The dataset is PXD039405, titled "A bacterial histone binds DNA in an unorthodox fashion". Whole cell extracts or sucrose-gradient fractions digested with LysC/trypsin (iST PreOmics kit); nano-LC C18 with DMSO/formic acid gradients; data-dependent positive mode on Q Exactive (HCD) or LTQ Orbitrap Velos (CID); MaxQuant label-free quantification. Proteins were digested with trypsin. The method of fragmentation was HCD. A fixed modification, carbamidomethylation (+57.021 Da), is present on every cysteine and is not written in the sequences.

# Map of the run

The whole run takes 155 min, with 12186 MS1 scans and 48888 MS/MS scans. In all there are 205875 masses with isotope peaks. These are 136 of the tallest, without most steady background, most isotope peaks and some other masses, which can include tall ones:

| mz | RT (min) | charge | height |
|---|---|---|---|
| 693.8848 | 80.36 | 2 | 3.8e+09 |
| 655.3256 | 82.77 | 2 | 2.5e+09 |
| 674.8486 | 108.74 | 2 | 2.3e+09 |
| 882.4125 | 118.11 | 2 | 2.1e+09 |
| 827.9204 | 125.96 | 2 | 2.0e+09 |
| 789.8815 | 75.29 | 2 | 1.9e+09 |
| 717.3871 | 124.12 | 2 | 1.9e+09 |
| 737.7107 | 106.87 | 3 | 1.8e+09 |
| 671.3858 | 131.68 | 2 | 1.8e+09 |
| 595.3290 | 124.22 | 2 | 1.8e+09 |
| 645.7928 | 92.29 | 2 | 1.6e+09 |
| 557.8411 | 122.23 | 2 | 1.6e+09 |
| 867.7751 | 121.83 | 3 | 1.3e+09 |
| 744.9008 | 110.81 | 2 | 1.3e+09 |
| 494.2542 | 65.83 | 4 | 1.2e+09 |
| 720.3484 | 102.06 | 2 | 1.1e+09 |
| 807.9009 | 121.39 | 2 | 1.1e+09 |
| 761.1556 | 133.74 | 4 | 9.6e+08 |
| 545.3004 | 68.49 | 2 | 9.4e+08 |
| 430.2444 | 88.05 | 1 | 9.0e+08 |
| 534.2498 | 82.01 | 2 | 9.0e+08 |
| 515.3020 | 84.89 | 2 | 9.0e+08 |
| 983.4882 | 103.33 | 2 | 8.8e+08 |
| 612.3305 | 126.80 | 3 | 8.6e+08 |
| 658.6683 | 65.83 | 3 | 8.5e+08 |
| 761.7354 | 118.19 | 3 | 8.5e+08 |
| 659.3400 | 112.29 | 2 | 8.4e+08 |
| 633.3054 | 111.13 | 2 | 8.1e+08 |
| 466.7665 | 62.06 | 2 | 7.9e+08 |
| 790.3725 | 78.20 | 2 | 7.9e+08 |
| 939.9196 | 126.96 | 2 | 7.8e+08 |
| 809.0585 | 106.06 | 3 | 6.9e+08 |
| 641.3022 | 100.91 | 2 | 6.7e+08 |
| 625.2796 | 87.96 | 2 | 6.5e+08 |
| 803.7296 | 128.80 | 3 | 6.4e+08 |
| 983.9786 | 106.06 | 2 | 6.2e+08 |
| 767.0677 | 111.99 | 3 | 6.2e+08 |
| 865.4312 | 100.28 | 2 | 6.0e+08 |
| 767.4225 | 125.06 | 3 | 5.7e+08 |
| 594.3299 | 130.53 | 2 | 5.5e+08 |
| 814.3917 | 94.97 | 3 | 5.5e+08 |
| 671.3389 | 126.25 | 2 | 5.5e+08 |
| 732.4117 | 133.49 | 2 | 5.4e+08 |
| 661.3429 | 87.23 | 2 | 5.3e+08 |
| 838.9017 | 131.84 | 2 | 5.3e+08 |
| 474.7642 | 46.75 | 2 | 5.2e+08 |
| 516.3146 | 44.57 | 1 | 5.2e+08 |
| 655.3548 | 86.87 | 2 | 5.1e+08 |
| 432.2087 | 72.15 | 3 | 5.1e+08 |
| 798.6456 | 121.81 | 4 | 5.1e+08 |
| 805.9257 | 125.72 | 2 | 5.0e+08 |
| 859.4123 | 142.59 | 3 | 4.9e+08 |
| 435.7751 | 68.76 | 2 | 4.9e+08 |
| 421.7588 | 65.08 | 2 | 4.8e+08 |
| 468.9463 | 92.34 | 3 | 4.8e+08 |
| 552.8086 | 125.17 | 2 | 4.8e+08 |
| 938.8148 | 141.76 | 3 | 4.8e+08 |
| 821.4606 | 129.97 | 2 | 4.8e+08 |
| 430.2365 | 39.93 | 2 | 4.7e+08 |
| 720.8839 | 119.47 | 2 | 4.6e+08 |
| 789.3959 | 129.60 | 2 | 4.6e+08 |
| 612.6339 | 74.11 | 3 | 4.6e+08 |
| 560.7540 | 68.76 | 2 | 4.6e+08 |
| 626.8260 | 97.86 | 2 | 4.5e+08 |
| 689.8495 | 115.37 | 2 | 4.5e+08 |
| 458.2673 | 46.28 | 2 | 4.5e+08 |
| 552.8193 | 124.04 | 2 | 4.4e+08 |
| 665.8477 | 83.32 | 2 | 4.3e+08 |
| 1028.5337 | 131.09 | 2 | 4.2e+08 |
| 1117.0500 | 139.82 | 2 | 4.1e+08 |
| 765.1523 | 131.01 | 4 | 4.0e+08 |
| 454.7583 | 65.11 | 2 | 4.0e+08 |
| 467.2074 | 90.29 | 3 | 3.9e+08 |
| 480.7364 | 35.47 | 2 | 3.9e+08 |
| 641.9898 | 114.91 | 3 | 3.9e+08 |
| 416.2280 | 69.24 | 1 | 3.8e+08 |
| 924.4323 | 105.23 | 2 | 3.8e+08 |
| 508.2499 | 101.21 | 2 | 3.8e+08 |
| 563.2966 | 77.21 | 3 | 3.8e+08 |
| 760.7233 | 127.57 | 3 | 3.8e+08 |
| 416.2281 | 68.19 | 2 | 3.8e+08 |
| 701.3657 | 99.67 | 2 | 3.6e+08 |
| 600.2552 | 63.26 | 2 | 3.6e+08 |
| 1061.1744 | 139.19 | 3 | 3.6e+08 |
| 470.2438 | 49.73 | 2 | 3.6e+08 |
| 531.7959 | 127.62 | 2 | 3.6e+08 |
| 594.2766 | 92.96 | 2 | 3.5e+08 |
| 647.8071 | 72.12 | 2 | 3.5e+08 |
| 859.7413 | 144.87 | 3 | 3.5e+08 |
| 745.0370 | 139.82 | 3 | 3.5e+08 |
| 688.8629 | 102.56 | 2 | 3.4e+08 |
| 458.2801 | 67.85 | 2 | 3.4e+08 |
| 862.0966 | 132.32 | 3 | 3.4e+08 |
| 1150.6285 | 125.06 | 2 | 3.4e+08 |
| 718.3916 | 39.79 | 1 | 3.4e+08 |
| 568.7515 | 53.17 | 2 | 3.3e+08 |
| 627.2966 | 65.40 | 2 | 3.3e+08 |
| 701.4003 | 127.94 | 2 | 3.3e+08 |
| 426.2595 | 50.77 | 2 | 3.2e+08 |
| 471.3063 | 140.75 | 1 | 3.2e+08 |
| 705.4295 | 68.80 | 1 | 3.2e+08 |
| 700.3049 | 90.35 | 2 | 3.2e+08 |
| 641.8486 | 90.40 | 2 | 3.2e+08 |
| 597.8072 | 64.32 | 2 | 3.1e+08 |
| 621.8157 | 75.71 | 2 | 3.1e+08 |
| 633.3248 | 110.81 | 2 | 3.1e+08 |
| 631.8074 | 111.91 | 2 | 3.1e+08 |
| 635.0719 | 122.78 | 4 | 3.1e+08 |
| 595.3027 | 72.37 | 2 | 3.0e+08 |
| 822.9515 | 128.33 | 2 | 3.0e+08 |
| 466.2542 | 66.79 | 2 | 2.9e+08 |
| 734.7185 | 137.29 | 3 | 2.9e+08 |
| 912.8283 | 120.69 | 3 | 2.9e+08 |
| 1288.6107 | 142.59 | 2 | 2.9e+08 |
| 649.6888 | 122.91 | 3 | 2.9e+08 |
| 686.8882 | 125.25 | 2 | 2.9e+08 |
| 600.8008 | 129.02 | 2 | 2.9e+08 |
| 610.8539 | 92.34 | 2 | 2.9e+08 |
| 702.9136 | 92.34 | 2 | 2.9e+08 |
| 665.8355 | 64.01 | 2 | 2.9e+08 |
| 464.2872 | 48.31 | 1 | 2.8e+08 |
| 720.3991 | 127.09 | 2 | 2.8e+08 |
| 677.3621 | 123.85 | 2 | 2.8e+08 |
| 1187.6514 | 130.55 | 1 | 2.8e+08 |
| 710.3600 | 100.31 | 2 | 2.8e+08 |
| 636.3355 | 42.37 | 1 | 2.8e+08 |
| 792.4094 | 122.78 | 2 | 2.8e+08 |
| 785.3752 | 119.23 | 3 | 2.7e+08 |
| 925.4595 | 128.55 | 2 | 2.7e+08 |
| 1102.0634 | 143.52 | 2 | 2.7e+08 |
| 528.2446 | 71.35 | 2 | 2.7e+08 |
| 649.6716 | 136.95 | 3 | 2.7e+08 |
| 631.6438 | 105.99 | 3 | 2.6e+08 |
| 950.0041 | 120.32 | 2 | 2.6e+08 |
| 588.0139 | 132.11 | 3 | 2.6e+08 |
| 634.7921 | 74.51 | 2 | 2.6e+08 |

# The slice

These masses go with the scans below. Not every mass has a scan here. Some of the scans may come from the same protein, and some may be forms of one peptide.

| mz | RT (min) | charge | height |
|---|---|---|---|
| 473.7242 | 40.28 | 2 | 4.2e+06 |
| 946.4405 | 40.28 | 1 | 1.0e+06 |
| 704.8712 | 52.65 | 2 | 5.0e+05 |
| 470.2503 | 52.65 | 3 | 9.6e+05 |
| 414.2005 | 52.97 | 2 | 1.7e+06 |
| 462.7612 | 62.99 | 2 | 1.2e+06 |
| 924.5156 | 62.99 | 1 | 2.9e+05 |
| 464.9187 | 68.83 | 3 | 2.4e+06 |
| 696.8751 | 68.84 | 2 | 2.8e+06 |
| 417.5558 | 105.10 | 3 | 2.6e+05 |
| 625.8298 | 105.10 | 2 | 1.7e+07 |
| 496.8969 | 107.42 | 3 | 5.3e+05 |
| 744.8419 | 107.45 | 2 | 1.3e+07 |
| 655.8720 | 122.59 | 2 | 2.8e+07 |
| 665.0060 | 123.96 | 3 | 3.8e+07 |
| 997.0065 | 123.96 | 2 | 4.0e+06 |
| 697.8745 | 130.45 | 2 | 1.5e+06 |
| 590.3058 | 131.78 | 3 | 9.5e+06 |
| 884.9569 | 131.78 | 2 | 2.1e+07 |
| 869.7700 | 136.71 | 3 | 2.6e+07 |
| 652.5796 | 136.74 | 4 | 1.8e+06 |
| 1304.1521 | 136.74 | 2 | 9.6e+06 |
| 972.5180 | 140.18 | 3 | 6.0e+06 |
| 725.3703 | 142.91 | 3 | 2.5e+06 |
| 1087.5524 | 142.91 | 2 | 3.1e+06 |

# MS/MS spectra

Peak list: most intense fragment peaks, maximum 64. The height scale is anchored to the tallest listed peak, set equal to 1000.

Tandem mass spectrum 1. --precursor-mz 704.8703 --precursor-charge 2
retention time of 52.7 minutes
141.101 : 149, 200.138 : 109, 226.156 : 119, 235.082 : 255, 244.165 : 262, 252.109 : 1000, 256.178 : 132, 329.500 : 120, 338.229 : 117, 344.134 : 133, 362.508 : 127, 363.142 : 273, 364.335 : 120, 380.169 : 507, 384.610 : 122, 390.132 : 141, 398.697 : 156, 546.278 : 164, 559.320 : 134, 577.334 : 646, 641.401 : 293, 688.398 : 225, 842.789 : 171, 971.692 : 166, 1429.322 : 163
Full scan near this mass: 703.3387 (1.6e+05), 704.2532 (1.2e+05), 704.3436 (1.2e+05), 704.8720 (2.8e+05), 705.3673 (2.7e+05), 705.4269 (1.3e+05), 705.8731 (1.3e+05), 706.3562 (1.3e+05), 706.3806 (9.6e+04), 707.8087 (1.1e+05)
Identified fragments: 226.156 -> y2-H2O, 235.082 -> b2-NH3, 244.165 -> y2, 252.109 -> b2, 363.142 -> b3-NH3, 380.169 -> b3
Potential peptides:
1. NHQVLQAM(ox)NLPK (prob. 90%)
Source protein: Probable cytochrome C-type biogenesis protein (Bd1606, Q6MMM1)

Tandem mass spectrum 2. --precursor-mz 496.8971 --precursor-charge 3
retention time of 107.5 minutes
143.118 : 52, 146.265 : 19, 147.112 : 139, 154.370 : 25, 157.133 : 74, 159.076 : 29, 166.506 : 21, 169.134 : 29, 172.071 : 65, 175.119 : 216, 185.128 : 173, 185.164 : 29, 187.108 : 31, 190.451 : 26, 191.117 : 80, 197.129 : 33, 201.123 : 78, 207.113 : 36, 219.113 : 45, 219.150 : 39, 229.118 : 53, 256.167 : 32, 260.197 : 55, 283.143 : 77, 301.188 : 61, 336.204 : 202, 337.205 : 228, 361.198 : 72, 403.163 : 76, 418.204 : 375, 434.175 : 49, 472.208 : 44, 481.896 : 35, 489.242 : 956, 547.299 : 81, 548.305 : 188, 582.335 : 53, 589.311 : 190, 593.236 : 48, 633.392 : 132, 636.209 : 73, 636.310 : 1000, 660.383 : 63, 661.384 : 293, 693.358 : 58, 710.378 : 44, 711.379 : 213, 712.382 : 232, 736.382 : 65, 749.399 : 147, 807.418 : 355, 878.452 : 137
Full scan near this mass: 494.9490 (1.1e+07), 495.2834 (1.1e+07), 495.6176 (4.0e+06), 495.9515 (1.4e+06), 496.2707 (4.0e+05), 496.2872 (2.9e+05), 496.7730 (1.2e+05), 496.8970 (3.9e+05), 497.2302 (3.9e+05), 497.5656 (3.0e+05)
Identified fragments: 172.071 -> int NG, 175.119 -> y1, 191.117 -> int FA-CO, 219.113 -> int FA, 283.143 -> a2, 418.204 -> y3, 489.242 -> y4, 593.236 -> b5-H2O, 636.310 -> y5, 749.399 -> y6
Potential peptides:
1. YFNGEELFANER (prob. 99%)
Source protein: Probable cytochrome C-type biogenesis protein (Bd1606, Q6MMM1)

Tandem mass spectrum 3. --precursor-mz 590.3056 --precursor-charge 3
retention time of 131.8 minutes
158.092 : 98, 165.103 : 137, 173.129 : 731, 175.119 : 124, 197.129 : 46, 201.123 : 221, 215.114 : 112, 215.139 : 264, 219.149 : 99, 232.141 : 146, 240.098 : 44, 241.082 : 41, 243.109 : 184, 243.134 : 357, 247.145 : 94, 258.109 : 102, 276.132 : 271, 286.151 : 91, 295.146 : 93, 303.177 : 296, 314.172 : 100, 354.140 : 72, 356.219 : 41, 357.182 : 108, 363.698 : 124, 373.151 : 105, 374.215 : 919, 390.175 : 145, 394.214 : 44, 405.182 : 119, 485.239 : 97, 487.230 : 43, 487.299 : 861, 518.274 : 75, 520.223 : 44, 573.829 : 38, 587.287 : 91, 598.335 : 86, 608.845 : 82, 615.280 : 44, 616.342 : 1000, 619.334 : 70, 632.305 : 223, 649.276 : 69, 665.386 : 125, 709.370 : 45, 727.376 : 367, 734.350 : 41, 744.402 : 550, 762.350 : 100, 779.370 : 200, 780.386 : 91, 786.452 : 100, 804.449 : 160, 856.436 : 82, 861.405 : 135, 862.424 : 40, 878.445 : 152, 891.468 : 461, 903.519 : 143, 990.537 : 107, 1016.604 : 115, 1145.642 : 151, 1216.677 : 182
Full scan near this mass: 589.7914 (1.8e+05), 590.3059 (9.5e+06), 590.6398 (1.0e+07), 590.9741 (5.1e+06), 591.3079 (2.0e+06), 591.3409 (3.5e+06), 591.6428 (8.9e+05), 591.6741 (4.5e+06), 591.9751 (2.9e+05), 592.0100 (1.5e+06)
Identified fragments: 158.092 -> y1-NH3, 175.119 -> y1, 215.114 -> y2-NH3, 215.139 -> a2, 219.149 -> int FV-CO, 232.141 -> y2, 240.098 -> int QE-H2O, 243.109 -> int NQ, 243.134 -> b2, 247.145 -> int FV, 258.109 -> int QE, 276.132 -> int QF, 286.151 -> y3-NH3, 295.146 -> int FF, 303.177 -> y3, 314.172 -> int EIA, 363.698 -> y7-H2O 2+, 374.215 -> y4, 390.175 -> int NQF, 394.214 -> int FFV, 485.239 -> b4, 487.299 -> y5, 598.335 -> y6-H2O, 615.280 -> b5-NH3, 616.342 -> y6, 632.305 -> b5, 727.376 -> y7-NH3, 744.402 -> y7, 762.350 -> b6-NH3, 779.370 -> b6, 878.445 -> b7, 891.468 -> y8, 990.537 -> y9
Potential peptides:
1. LENQFFVFQEIAAGR (prob. 99%)
Source protein: Probable cytochrome C-type biogenesis protein (Bd1606, Q6MMM1)

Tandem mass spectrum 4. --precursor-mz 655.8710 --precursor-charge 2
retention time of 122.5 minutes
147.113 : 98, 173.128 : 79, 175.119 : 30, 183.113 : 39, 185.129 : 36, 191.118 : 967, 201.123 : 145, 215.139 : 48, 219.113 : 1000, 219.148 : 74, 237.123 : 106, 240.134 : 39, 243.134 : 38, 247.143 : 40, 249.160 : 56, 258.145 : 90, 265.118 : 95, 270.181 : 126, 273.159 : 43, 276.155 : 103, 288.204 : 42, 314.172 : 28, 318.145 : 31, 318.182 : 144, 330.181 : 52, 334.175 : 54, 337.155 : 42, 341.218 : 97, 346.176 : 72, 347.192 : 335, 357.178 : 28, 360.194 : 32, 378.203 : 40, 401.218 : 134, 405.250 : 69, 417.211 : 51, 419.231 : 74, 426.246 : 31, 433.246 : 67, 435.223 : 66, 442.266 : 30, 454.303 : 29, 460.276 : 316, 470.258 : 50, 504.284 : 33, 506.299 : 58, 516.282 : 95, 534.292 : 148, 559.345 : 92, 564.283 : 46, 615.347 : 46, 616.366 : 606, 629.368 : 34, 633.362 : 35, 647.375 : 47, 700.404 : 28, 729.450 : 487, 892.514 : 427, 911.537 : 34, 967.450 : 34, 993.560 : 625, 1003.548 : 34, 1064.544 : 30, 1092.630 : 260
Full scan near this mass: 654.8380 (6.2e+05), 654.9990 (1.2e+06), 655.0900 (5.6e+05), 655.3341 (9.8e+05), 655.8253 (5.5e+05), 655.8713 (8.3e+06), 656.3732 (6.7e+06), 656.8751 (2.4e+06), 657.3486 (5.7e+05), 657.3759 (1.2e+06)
Identified fragments: 147.113 -> y1, 173.128 -> int VT-CO, 183.113 -> int VT-H2O, 185.129 -> int IA, 191.118 -> a2, 201.123 -> int VT, 219.113 -> b2, 219.148 -> int FV-CO, 237.123 -> int TY-CO, 247.143 -> int FV, 258.145 -> y2-H2O, 265.118 -> int TY, 270.181 -> int LGV, 276.155 -> y2, 314.172 -> int IAE, 318.182 -> b3, 334.175 -> int YLG, 341.218 -> int GVIA, 347.192 -> y3, 360.194 -> int TYL-H2O, 378.203 -> int TYL, 401.218 -> b4-H2O, 419.231 -> b4, 433.246 -> int YLGV, 435.223 -> int TYLG, 442.266 -> y4-H2O, 460.276 -> y4, 559.345 -> y5, 564.283 -> b5-H2O, 616.366 -> y6, 729.450 -> y7, 892.514 -> y8, 993.560 -> y9, 1092.630 -> y10
Potential peptides:
1. AFVTYLGVIAEK (prob. 99%)
Source protein: Probable cytochrome C-type biogenesis protein (Bd1606, Q6MMM1)

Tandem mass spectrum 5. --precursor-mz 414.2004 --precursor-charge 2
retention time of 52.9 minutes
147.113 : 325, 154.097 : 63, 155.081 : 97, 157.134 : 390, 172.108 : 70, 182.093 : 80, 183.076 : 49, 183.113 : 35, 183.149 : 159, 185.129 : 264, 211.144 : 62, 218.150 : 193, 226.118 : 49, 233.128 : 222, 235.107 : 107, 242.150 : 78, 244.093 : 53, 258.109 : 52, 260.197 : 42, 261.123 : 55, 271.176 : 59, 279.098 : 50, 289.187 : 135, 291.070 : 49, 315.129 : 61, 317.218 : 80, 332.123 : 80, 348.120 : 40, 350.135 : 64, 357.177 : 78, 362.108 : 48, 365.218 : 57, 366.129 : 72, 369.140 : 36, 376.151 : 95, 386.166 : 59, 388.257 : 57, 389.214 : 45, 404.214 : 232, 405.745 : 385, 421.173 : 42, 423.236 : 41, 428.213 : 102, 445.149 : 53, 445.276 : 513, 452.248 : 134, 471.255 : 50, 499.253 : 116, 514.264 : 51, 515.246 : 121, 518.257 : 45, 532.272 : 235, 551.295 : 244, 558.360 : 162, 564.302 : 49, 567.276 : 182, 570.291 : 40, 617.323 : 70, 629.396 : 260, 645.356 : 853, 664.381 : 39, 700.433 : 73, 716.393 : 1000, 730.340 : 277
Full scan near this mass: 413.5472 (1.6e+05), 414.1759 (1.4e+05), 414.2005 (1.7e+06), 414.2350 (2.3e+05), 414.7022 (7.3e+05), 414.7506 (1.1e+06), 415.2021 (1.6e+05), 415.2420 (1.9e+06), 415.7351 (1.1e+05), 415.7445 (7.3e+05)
Identified fragments: 147.113 -> y1, 218.150 -> y2, 233.128 -> a2, 261.123 -> b2, 365.218 -> y3, 376.151 -> b3, 452.248 -> y4, 567.276 -> y5, 730.340 -> y6
Potential peptides:
1. PYDSFAK (prob. 99%)
Source protein: Probable cytochrome C-type biogenesis protein (Bd1606, Q6MMM1)

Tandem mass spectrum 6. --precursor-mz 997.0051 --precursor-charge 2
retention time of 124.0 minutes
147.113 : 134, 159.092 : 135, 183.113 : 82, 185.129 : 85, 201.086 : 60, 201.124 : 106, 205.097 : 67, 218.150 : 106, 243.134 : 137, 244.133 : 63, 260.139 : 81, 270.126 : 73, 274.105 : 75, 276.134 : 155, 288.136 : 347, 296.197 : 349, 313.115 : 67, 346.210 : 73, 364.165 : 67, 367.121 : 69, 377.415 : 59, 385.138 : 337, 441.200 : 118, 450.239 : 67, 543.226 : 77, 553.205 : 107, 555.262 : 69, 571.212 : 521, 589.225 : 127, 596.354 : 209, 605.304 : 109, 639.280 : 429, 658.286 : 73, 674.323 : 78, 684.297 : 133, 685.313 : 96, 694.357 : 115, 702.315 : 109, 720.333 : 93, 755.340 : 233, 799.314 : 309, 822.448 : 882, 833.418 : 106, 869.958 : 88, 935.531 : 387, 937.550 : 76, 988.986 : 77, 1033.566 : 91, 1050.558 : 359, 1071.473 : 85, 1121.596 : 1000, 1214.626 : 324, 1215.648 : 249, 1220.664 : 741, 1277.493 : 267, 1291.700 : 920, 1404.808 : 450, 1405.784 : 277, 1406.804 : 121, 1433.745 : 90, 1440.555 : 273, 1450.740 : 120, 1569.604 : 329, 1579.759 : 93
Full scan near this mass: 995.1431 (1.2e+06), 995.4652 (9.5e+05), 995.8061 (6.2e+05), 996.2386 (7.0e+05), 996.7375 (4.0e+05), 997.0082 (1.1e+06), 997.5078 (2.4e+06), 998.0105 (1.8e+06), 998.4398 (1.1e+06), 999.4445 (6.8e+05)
Identified fragments: 147.113 -> y1, 159.092 -> imm W, 185.129 -> int LA, 201.124 -> y2-NH3, 218.150 -> y2, 260.139 -> int TW-CO, 270.126 -> int TW-H2O, 274.105 -> a3, 288.136 -> int TW, 346.210 -> y3, 364.165 -> int PEH, 385.138 -> b4-H2O, 571.212 -> b5-H2O, 589.225 -> b5, 596.354 -> y5, 605.304 -> int PEHLQ, 684.297 -> b6-H2O, 702.315 -> b6, 755.340 -> b7-H2O, 822.448 -> y7, 935.531 -> y8, 1050.558 -> y9, 1121.596 -> y10, 1220.664 -> y11, 1291.700 -> y12
Potential peptides:
1. EGDTWLAVADLPEHLQAK (prob. 99%)
Source protein: Probable cytochrome C-type biogenesis protein (Bd1606, Q6MMM1)

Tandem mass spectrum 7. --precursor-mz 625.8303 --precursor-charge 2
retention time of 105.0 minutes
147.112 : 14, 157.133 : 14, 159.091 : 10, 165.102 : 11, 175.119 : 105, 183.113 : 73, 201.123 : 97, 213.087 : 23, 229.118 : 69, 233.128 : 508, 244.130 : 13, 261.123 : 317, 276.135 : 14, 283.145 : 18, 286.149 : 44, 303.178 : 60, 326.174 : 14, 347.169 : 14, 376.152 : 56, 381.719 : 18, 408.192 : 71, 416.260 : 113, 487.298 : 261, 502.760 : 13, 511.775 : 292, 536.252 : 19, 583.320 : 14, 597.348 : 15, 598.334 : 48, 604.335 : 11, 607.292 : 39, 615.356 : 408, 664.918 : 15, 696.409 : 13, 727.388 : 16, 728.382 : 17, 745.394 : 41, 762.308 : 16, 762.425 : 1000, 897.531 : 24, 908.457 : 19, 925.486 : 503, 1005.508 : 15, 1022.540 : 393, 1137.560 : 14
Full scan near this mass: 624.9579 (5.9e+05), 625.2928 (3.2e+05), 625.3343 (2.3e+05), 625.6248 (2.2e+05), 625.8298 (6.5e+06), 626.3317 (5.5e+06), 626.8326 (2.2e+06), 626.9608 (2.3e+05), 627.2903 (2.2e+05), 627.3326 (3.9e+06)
Identified fragments: 175.119 -> y1, 201.123 -> a2, 213.087 -> int DP, 229.118 -> b2, 233.128 -> int PY-CO, 261.123 -> int PY, 276.135 -> int FQ, 286.149 -> y2-NH3, 303.178 -> y2, 326.174 -> b3, 347.169 -> int FQA, 376.152 -> int DPY, 381.719 -> y6 2+, 408.192 -> int PYF, 416.260 -> y3, 487.298 -> y4, 511.775 -> y8 2+, 536.252 -> int PYFQ, 598.334 -> y5-NH3, 615.356 -> y5, 745.394 -> y6-NH3, 762.425 -> y6, 908.457 -> y7-NH3, 925.486 -> y7, 1005.508 -> y8-NH3, 1022.540 -> y8, 1137.560 -> y9
Potential peptides:
1. LDPYFQALQR (prob. 99%)
Source protein: Probable cytochrome C-type biogenesis protein (Bd1606, Q6MMM1)

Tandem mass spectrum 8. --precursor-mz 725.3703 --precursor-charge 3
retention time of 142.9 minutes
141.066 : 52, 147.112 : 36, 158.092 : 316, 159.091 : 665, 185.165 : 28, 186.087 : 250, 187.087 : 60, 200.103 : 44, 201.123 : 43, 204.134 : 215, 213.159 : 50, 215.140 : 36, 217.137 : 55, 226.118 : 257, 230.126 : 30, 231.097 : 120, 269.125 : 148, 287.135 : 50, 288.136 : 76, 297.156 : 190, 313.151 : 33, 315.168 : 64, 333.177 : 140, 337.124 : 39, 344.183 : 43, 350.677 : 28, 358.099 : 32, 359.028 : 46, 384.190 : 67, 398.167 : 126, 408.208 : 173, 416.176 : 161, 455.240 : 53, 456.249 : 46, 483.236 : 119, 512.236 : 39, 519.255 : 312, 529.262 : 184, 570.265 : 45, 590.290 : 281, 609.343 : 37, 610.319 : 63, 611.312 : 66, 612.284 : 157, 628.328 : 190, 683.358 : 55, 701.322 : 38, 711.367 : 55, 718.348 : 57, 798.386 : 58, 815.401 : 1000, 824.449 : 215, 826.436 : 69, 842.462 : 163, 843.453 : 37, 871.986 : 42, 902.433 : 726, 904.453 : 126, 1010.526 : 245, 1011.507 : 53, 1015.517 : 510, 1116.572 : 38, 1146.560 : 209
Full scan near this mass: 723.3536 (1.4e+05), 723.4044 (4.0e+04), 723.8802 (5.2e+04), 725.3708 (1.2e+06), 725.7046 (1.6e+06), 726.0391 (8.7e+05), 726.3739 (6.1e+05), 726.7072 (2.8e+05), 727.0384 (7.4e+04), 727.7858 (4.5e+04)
Identified fragments: 147.112 -> y1, 158.092 -> a2, 159.091 -> imm W, 185.165 -> int IV-CO, 186.087 -> b2, 200.103 -> int QA, 201.123 -> int LS, 204.134 -> y2, 213.159 -> int IV, 215.140 -> int LT, 226.118 -> int PQ, 231.097 -> int TE, 269.125 -> b3-H2O, 287.135 -> b3, 288.136 -> int TW, 297.156 -> int PQA, 313.151 -> int SPQ, 315.168 -> y3-H2O, 333.177 -> y3, 344.183 -> int TEI, 350.677 -> y6-H2O 2+, 384.190 -> int SPQA, 398.167 -> b4-H2O, 408.208 -> y7 2+, 416.176 -> b4, 483.236 -> int PQAW, 512.236 -> b5-NH3, 519.255 -> y4, 529.262 -> b5, 590.290 -> y5, 610.319 -> b6-H2O, 628.328 -> b6, 701.322 -> y6-NH3, 718.348 -> y6, 815.401 -> y7, 824.449 -> b8-H2O, 842.462 -> b8, 902.433 -> y8, 1010.526 -> b9-H2O, 1011.507 -> b9-NH3, 1015.517 -> y9, 1146.560 -> y10
Potential peptides:
1. NATEIVLTWMLSPQAWEGK (prob. 99%)
Source protein: Probable cytochrome C-type biogenesis protein (Bd1606, Q6MMM1)

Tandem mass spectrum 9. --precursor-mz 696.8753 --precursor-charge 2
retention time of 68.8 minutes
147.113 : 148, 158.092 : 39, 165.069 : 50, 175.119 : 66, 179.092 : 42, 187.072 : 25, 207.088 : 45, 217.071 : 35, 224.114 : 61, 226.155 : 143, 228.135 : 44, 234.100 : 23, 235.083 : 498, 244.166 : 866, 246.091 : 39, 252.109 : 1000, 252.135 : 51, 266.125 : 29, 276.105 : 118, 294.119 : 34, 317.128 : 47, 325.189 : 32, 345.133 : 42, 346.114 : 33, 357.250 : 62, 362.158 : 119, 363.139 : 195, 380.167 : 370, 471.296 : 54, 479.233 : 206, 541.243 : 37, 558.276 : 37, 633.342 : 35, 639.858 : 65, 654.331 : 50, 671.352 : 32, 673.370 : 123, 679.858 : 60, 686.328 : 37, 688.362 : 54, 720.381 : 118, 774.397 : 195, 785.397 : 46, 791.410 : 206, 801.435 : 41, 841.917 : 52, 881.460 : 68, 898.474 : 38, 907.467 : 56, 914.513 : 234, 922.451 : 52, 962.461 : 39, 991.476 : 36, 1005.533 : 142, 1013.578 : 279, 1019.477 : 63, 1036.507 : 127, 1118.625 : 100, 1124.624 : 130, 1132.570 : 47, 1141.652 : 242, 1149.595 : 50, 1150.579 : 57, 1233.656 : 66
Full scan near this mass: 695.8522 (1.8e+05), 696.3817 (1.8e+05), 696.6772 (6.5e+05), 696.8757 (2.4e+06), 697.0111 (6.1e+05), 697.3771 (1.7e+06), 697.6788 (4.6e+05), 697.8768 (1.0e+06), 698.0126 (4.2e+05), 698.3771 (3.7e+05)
Against scan 1, this peptide measures about 15.99 Da lighter. The peaks in common include that scan's b2, b3 and y2.
Identified fragments: 147.113 -> y1, 224.114 -> a2, 226.155 -> y2-H2O, 228.135 -> int QV, 234.100 -> b2-H2O, 235.083 -> b2-NH3, 244.166 -> y2, 246.091 -> int MN, 252.109 -> b2, 266.125 -> int HQ, 317.128 -> int AMN, 325.189 -> int NLP, 357.250 -> y3, 362.158 -> b3-H2O, 363.139 -> b3-NH3, 380.167 -> b3, 471.296 -> y4, 479.233 -> b4, 639.858 -> y11 2+, 673.370 -> y6, 688.362 -> precursor-NH3 2+, 720.381 -> b6, 774.397 -> b7-NH3, 791.410 -> b7, 801.435 -> y7, 914.513 -> y8, 922.451 -> b8, 1013.578 -> y9, 1019.477 -> b9-NH3, 1036.507 -> b9, 1124.624 -> y10-NH3, 1132.570 -> b10-NH3, 1141.652 -> y10, 1149.595 -> b10
Potential peptides:
1. NHQVLQAMNLPK (prob. 99%)
Source protein: Probable cytochrome C-type biogenesis protein (Bd1606, Q6MMM1)

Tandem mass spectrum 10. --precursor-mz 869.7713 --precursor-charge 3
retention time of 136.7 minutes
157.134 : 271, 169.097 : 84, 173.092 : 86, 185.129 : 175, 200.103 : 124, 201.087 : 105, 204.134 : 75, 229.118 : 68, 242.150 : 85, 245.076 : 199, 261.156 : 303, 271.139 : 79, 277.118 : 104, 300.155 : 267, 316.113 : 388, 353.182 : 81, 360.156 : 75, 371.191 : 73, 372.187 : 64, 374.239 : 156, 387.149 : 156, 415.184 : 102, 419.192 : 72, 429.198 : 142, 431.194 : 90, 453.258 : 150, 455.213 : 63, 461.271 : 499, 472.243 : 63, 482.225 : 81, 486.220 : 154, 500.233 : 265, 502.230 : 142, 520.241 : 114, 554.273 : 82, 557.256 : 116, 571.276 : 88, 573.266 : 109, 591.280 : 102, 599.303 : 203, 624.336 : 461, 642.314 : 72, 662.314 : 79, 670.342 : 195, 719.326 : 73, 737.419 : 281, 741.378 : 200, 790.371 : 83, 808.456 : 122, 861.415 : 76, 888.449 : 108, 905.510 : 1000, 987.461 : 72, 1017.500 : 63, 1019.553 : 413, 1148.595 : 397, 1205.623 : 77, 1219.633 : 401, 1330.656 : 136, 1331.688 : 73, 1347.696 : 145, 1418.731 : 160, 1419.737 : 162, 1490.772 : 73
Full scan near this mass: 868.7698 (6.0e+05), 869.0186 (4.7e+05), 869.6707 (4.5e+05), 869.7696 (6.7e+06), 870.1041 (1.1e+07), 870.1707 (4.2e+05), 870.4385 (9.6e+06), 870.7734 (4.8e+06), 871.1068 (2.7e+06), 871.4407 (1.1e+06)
Identified fragments: 157.134 -> a2, 169.097 -> int PA, 173.092 -> int TA, 185.129 -> b2, 200.103 -> int AQ, 201.087 -> int EA, 204.134 -> y2, 229.118 -> int LD, 242.150 -> int AVA, 245.076 -> int DE, 261.156 -> y3, 271.139 -> int AAQ, 277.118 -> int FE, 300.155 -> b3, 316.113 -> int DEA, 371.191 -> int EAVA, 372.187 -> int TAAQ, 374.239 -> y4, 415.184 -> int DEAV, 419.192 -> int AAFE, 429.198 -> b4, 453.258 -> y9 2+, 461.271 -> y5, 472.243 -> a5, 482.225 -> b5-H2O, 500.233 -> b5, 599.303 -> b6, 624.336 -> y6, 670.342 -> b7, 737.419 -> y7, 741.378 -> b8, 808.456 -> y8, 888.449 -> b9, 905.510 -> y9, 1019.553 -> y10, 1148.595 -> y11, 1219.633 -> y12, 1330.656 -> y13-NH3, 1347.696 -> y13, 1418.731 -> y14, 1419.737 -> y14 isotope
Potential peptides:
1. ALDEAVAAFETAAQAENPALYSLGGK (prob. 99%)
Source protein: Probable cytochrome C-type biogenesis protein (Bd1606, Q6MMM1)

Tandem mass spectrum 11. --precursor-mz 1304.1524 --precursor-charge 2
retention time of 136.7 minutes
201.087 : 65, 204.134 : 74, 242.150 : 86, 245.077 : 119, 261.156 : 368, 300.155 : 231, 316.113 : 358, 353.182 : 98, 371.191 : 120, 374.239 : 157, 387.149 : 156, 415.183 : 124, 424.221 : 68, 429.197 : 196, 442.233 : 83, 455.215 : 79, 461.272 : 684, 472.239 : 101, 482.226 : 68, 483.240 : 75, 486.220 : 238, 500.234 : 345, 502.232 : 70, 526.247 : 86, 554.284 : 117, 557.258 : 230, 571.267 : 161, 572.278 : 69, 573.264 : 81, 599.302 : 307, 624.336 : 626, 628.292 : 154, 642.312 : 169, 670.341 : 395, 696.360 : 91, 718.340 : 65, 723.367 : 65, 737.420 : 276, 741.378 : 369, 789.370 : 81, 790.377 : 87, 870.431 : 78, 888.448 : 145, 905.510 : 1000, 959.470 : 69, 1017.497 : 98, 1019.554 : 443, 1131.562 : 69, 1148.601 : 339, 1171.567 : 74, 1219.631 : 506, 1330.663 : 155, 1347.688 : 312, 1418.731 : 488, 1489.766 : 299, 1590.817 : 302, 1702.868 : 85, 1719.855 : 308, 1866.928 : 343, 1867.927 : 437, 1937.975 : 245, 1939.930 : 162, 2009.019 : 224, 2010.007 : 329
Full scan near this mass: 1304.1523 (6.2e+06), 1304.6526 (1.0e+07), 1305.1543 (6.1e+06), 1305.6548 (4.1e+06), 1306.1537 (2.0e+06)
The same neutral mass as scan 10, in a different charge state and at about the same time. The peaks in common include that scan's y6, y7, y9, y10, y11, y12, y13 and y14.
Identified fragments: 201.087 -> int EA, 204.134 -> y2, 242.150 -> int AVA, 245.077 -> int DE, 261.156 -> y3, 300.155 -> b3, 316.113 -> int DEA, 371.191 -> int EAVA, 374.239 -> y4, 415.183 -> int DEAV, 429.197 -> b4, 461.272 -> y5, 472.239 -> a5, 482.226 -> b5-H2O, 500.234 -> b5, 599.302 -> b6, 624.336 -> y6, 670.341 -> b7, 723.367 -> b8-H2O, 737.420 -> y7, 741.378 -> b8, 870.431 -> b9-H2O, 888.448 -> b9, 905.510 -> y9, 1017.497 -> b10, 1019.554 -> y10, 1131.562 -> y11-NH3, 1148.601 -> y11, 1171.567 -> b12-H2O, 1219.631 -> y12, 1330.663 -> y13-NH3, 1347.688 -> y13, 1418.731 -> y14, 1489.766 -> y15, 1590.817 -> y16, 1719.855 -> y17, 1866.928 -> y18, 1867.927 -> y18 isotope, 1937.975 -> y19, 2009.019 -> y20, 2010.007 -> y20 isotope
Potential peptides:
1. ALDEAVAAFETAAQAENPALYSLGGK (prob. 99%)
Source protein: Probable cytochrome C-type biogenesis protein (Bd1606, Q6MMM1)

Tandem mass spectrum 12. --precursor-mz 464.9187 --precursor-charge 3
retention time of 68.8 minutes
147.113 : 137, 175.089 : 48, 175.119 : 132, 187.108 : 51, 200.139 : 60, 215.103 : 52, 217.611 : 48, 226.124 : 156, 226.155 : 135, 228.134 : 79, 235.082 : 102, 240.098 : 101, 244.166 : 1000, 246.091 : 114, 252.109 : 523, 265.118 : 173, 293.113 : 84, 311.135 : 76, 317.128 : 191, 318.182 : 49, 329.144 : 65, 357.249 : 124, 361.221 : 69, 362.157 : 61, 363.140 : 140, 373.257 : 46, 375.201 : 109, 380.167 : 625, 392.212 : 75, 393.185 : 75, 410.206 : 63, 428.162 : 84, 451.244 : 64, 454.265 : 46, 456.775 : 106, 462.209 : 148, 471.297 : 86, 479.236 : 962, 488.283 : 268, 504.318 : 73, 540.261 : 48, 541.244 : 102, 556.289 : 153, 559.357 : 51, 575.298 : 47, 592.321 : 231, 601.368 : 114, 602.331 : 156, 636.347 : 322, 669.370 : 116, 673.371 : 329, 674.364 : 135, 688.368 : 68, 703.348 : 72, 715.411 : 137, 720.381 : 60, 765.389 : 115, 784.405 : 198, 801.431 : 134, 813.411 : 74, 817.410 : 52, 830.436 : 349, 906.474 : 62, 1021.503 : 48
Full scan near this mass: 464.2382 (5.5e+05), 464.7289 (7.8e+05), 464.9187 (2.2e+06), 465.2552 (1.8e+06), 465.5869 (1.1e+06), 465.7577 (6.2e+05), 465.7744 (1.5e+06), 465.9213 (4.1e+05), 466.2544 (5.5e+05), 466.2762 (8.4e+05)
The same neutral mass as scan 9, at another charge and at about the same time. Shared peaks include scan 9's b4, b6, y1, y2, y3, y4, y6 and y7.
Identified fragments: 147.113 -> y1, 200.139 -> int QV-CO, 226.155 -> y2-H2O, 228.134 -> int QV, 235.082 -> b2-NH3, 244.166 -> y2, 246.091 -> int MN, 252.109 -> b2, 317.128 -> int AMN, 357.249 -> y3, 362.157 -> b3-H2O, 363.140 -> b3-NH3, 380.167 -> b3, 451.244 -> a4, 454.265 -> y4-NH3, 462.209 -> b4-NH3, 471.297 -> y4, 479.236 -> b4, 575.298 -> b10 2+, 592.321 -> b5, 602.331 -> y5, 673.371 -> y6, 703.348 -> b6-NH3, 720.381 -> b6, 784.405 -> y7-NH3, 801.431 -> y7
Potential peptides:
1. NHQVLQAMNLPK (prob. 99%)
Source protein: Probable cytochrome C-type biogenesis protein (Bd1606, Q6MMM1)
Probable second peptide in the scan: VDNILAER (2+, m/z 465.25): 175.119 -> y1, 215.103 -> b2, 329.144 -> b3, 375.201 -> y3, 488.283 -> y4, 601.368 -> y5, 715.411 -> y6, 830.436 -> y7

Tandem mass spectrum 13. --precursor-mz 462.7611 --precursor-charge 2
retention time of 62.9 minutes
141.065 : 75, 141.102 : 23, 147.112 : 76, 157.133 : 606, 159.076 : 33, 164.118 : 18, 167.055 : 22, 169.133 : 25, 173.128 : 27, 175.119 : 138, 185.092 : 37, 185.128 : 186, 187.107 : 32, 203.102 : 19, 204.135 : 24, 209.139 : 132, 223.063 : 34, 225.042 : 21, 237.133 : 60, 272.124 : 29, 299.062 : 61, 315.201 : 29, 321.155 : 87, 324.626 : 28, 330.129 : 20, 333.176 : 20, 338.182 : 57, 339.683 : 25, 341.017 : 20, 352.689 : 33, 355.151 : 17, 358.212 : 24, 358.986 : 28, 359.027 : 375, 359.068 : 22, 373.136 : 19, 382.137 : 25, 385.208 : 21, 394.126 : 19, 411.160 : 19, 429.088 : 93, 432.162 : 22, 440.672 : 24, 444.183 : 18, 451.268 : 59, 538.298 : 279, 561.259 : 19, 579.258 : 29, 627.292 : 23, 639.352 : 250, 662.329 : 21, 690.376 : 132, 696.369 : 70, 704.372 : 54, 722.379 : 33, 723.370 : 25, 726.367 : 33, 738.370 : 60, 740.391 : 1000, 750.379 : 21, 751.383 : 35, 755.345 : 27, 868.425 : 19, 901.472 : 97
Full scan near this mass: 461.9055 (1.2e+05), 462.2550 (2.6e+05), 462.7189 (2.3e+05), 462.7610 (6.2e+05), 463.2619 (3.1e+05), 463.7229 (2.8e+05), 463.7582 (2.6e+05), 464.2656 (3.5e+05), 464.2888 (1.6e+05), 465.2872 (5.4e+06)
Identified fragments: 157.133 -> a2, 175.119 -> y1, 185.092 -> int TT-H2O, 185.128 -> b2, 203.102 -> int TT, 321.155 -> y2-NH3, 338.182 -> y2, 451.268 -> y3, 538.298 -> y4, 639.352 -> y5, 722.379 -> y6-H2O, 723.370 -> y6-NH3, 740.391 -> y6
Potential peptides:
1. AITTSIYR (prob. 99%)
Source protein: Probable cytochrome C-type biogenesis protein (Bd1606, Q6MMM1)

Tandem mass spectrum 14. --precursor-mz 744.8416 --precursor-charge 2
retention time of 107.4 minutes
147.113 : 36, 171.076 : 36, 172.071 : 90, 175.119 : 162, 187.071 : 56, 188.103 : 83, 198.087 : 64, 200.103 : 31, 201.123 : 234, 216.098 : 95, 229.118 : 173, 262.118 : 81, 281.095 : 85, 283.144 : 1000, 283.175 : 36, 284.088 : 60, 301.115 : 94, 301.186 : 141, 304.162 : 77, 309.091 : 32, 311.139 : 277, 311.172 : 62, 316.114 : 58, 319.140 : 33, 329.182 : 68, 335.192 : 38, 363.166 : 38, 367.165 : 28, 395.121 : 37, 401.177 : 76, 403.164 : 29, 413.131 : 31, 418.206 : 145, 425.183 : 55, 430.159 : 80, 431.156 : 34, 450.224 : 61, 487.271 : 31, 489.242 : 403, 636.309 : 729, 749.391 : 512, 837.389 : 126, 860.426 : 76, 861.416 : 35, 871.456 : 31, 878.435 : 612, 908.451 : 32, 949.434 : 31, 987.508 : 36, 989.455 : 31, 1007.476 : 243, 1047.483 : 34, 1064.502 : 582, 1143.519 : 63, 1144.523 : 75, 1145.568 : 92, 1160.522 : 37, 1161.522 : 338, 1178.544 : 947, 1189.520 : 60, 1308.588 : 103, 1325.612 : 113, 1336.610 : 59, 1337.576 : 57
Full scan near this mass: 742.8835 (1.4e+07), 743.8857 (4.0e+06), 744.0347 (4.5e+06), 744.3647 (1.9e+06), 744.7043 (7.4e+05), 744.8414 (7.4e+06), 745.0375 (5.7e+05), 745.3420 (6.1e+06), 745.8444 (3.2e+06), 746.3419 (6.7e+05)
Same neutral mass as scan 2, in a different charge state and at about the same time. Shared peaks include scan 2's y1, y3, y4, y5 and y6.
Identified fragments: 172.071 -> int NG, 175.119 -> y1, 187.071 -> int GE, 262.118 -> int FN, 283.144 -> a2, 301.115 -> int NGE, 304.162 -> y2, 311.139 -> b2, 316.114 -> int GEE, 319.140 -> int FNG, 401.177 -> y3-NH3, 418.206 -> y3, 425.183 -> b3, 430.159 -> int NGEE, 489.242 -> y4, 636.309 -> y5, 749.391 -> y6, 860.426 -> y7-H2O, 861.416 -> y7-NH3, 878.435 -> y7, 1007.476 -> y8, 1047.483 -> y9-NH3, 1064.502 -> y9, 1160.522 -> y10-H2O, 1161.522 -> y10-NH3, 1178.544 -> y10, 1308.588 -> y11-NH3, 1325.612 -> y11
Potential peptides:
1. YFNGEELFANER (prob. 99%)
Source protein: Probable cytochrome C-type biogenesis protein (Bd1606, Q6MMM1)

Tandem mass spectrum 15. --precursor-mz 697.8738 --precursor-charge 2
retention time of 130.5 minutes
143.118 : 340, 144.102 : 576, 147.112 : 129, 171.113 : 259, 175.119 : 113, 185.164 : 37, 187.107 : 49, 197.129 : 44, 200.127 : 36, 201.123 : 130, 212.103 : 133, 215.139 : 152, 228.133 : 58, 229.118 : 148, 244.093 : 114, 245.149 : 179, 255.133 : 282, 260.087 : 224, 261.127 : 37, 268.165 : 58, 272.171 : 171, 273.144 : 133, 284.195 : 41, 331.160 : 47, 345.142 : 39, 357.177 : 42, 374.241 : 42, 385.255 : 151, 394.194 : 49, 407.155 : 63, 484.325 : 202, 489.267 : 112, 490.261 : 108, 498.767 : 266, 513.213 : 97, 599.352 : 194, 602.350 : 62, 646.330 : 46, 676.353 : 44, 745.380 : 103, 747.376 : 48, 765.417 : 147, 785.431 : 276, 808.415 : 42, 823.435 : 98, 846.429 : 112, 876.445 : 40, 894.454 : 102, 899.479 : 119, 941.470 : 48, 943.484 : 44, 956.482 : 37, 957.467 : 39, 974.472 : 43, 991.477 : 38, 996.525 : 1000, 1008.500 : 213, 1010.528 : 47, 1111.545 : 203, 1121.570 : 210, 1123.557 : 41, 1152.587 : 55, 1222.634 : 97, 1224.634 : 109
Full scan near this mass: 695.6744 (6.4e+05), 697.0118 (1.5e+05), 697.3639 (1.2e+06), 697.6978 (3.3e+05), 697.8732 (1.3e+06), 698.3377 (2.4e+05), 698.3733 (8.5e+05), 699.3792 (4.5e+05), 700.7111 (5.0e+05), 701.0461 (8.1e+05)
Identified fragments: 143.118 -> a2, 171.113 -> b2, 175.119 -> y1, 201.123 -> int LD-CO, 212.103 -> int PN, 229.118 -> int LD, 272.171 -> y2, 284.195 -> b3, 385.255 -> y3, 484.325 -> y4, 498.767 -> y8 2+, 513.213 -> int DPNW, 599.352 -> y5, 785.431 -> y6, 899.479 -> y7, 996.525 -> y8, 1111.545 -> y9, 1224.634 -> y10
Potential peptides:
1. GLLDPNWDVLPR (prob. 99%)
Source protein: ABC-type phosphonates transport system permease protein (phnE, Q6MIP8)

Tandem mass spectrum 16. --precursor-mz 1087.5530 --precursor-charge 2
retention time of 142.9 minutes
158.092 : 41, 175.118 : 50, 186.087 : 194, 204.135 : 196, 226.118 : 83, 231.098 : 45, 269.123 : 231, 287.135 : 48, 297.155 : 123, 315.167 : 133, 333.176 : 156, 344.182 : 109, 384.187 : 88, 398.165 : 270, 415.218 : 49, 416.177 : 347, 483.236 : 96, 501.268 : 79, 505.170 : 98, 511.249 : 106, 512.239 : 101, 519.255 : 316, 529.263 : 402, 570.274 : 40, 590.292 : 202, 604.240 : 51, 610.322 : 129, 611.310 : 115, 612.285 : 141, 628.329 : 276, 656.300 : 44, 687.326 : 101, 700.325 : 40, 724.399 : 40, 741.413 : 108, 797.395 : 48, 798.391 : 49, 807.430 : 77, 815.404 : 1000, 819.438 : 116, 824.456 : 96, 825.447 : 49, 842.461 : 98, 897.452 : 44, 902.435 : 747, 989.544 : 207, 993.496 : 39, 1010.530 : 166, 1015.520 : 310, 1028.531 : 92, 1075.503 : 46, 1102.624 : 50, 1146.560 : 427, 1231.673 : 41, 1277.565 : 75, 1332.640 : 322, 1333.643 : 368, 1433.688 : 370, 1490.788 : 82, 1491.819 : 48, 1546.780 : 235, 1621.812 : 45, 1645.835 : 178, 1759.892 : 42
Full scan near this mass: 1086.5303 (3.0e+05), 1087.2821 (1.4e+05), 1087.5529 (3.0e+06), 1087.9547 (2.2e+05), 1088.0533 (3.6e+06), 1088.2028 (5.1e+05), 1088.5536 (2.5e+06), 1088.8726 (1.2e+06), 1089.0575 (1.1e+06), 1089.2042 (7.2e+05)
Same neutral mass as scan 8, at another charge and at about the same time. Recurring here: scan 8's y2, y3, y4, y5, y7, y8, y9 and y10.
Identified fragments: 158.092 -> a2, 186.087 -> b2, 204.135 -> y2, 226.118 -> int PQ, 231.098 -> int TE, 269.123 -> b3-H2O, 287.135 -> b3, 297.155 -> int PQA, 315.167 -> y3-H2O, 333.176 -> y3, 344.182 -> int TEI, 384.187 -> int SPQA, 398.165 -> b4-H2O, 415.218 -> int ATEI, 416.177 -> b4, 483.236 -> int PQAW, 501.268 -> a5, 511.249 -> b5-H2O, 512.239 -> b5-NH3, 519.255 -> y4, 529.263 -> b5, 590.292 -> y5, 610.322 -> b6-H2O, 628.329 -> b6, 741.413 -> b7, 797.395 -> y7-H2O, 798.391 -> y7-H2O isotope, 815.404 -> y7, 824.456 -> b8-H2O, 842.461 -> b8, 902.435 -> y8, 1010.530 -> b9-H2O, 1015.520 -> y9, 1028.531 -> b9, 1146.560 -> y10, 1332.640 -> y11, 1333.643 -> y11 isotope, 1433.688 -> y12, 1546.780 -> y13, 1645.835 -> y14
Potential peptides:
1. NATEIVLTWMLSPQAWEGK (prob. 99%)
Source protein: Probable cytochrome C-type biogenesis protein (Bd1606, Q6MMM1)

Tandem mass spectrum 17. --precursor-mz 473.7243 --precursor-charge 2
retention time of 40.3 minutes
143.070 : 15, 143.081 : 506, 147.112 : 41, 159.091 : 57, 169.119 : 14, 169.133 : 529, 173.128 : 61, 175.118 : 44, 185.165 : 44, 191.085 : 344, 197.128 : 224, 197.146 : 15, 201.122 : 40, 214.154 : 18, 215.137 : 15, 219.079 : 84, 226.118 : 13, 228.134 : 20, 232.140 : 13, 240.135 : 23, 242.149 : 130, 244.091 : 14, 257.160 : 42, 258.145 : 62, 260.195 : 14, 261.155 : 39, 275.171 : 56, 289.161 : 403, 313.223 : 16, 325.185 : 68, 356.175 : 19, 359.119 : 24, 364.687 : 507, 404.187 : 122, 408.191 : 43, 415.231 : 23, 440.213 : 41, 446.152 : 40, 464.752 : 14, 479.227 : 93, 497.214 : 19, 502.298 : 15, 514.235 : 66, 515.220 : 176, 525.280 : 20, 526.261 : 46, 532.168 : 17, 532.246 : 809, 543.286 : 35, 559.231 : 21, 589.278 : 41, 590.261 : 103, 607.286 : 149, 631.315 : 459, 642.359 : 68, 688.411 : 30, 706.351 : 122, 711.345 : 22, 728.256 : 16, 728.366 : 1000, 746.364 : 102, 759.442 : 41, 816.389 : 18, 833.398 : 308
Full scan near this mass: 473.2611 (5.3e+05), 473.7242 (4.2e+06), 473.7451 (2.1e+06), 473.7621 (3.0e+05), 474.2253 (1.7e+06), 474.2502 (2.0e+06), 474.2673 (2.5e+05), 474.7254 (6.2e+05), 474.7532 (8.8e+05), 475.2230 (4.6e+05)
Identified fragments: 169.133 -> int PV-CO, 175.118 -> y1, 191.085 -> a2, 197.128 -> int PV, 219.079 -> b2, 228.134 -> int VQ, 232.140 -> y2, 244.091 -> int QD, 289.161 -> y3, 325.185 -> int PVQ, 356.175 -> y7-NH3 2+, 364.687 -> y7 2+, 404.187 -> y4, 440.213 -> int PVQD, 514.235 -> y5-H2O, 515.220 -> y5-NH3, 532.246 -> y5, 631.315 -> y6, 711.345 -> y7-NH3, 728.366 -> y7
Potential peptides:
1. SMPVQDGGR (prob. 99%)
Source protein: Probable cytochrome C-type biogenesis protein (Bd1606, Q6MMM1)
Probable second peptide in the scan: AGLVQAM(ox)NK (2+, m/z 474.25): 147.112 -> y1, 242.149 -> b3, 261.155 -> y2, 408.191 -> y3, 479.227 -> y4, 607.286 -> y5, 706.351 -> y6

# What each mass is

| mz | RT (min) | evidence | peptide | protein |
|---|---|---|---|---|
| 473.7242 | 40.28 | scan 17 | SMPVQDGGR | Probable cytochrome C-type biogenesis protein (Q6MMM1) |
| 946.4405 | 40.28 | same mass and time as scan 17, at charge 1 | SMPVQDGGR | Probable cytochrome C-type biogenesis protein (Q6MMM1) |
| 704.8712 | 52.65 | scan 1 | NHQVLQAM(ox)NLPK | Probable cytochrome C-type biogenesis protein (Q6MMM1) |
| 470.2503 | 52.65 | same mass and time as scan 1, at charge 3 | NHQVLQAM(ox)NLPK | Probable cytochrome C-type biogenesis protein (Q6MMM1) |
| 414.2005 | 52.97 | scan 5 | PYDSFAK | Probable cytochrome C-type biogenesis protein (Q6MMM1) |
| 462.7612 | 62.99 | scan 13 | AITTSIYR | Probable cytochrome C-type biogenesis protein (Q6MMM1) |
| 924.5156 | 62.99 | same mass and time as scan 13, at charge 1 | AITTSIYR | Probable cytochrome C-type biogenesis protein (Q6MMM1) |
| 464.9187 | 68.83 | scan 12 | NHQVLQAMNLPK | Probable cytochrome C-type biogenesis protein (Q6MMM1) |
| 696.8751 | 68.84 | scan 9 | NHQVLQAMNLPK | Probable cytochrome C-type biogenesis protein (Q6MMM1) |
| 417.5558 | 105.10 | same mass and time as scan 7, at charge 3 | LDPYFQALQR | Probable cytochrome C-type biogenesis protein (Q6MMM1) |
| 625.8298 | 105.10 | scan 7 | LDPYFQALQR | Probable cytochrome C-type biogenesis protein (Q6MMM1) |
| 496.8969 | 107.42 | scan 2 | YFNGEELFANER | Probable cytochrome C-type biogenesis protein (Q6MMM1) |
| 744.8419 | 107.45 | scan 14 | YFNGEELFANER | Probable cytochrome C-type biogenesis protein (Q6MMM1) |
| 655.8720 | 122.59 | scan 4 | AFVTYLGVIAEK | Probable cytochrome C-type biogenesis protein (Q6MMM1) |
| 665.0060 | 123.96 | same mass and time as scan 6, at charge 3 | EGDTWLAVADLPEHLQAK | Probable cytochrome C-type biogenesis protein (Q6MMM1) |
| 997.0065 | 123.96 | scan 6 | EGDTWLAVADLPEHLQAK | Probable cytochrome C-type biogenesis protein (Q6MMM1) |
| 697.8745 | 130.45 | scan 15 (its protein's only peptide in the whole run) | GLLDPNWDVLPR | phnE (rests on one peptide) |
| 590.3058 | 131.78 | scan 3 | LENQFFVFQEIAAGR | Probable cytochrome C-type biogenesis protein (Q6MMM1) |
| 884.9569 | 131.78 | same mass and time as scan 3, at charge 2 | LENQFFVFQEIAAGR | Probable cytochrome C-type biogenesis protein (Q6MMM1) |
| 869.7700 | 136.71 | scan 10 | ALDEAVAAFETAAQAENPALYSLGGK | Probable cytochrome C-type biogenesis protein (Q6MMM1) |
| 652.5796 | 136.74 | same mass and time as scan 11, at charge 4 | ALDEAVAAFETAAQAENPALYSLGGK | Probable cytochrome C-type biogenesis protein (Q6MMM1) |
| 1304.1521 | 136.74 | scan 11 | ALDEAVAAFETAAQAENPALYSLGGK | Probable cytochrome C-type biogenesis protein (Q6MMM1) |
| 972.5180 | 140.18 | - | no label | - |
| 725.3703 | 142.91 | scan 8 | NATEIVLTWMLSPQAWEGK | Probable cytochrome C-type biogenesis protein (Q6MMM1) |
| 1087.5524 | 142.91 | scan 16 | NATEIVLTWMLSPQAWEGK | Probable cytochrome C-type biogenesis protein (Q6MMM1) |

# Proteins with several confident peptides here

- Scans 1, 2, 3, 4, 5, 6, 7, 8, 9, 10, 11, 12, 13, 14, 16 and 17: 11 peptides of Probable cytochrome C-type biogenesis protein (Bd1606, Q6MMM1). These scans cover residues 27-35, 38-44, 60-78, 85-96, 100-111, 129-153, 162-179, 186-197, 206-231 and 410-417 of its 546 residues.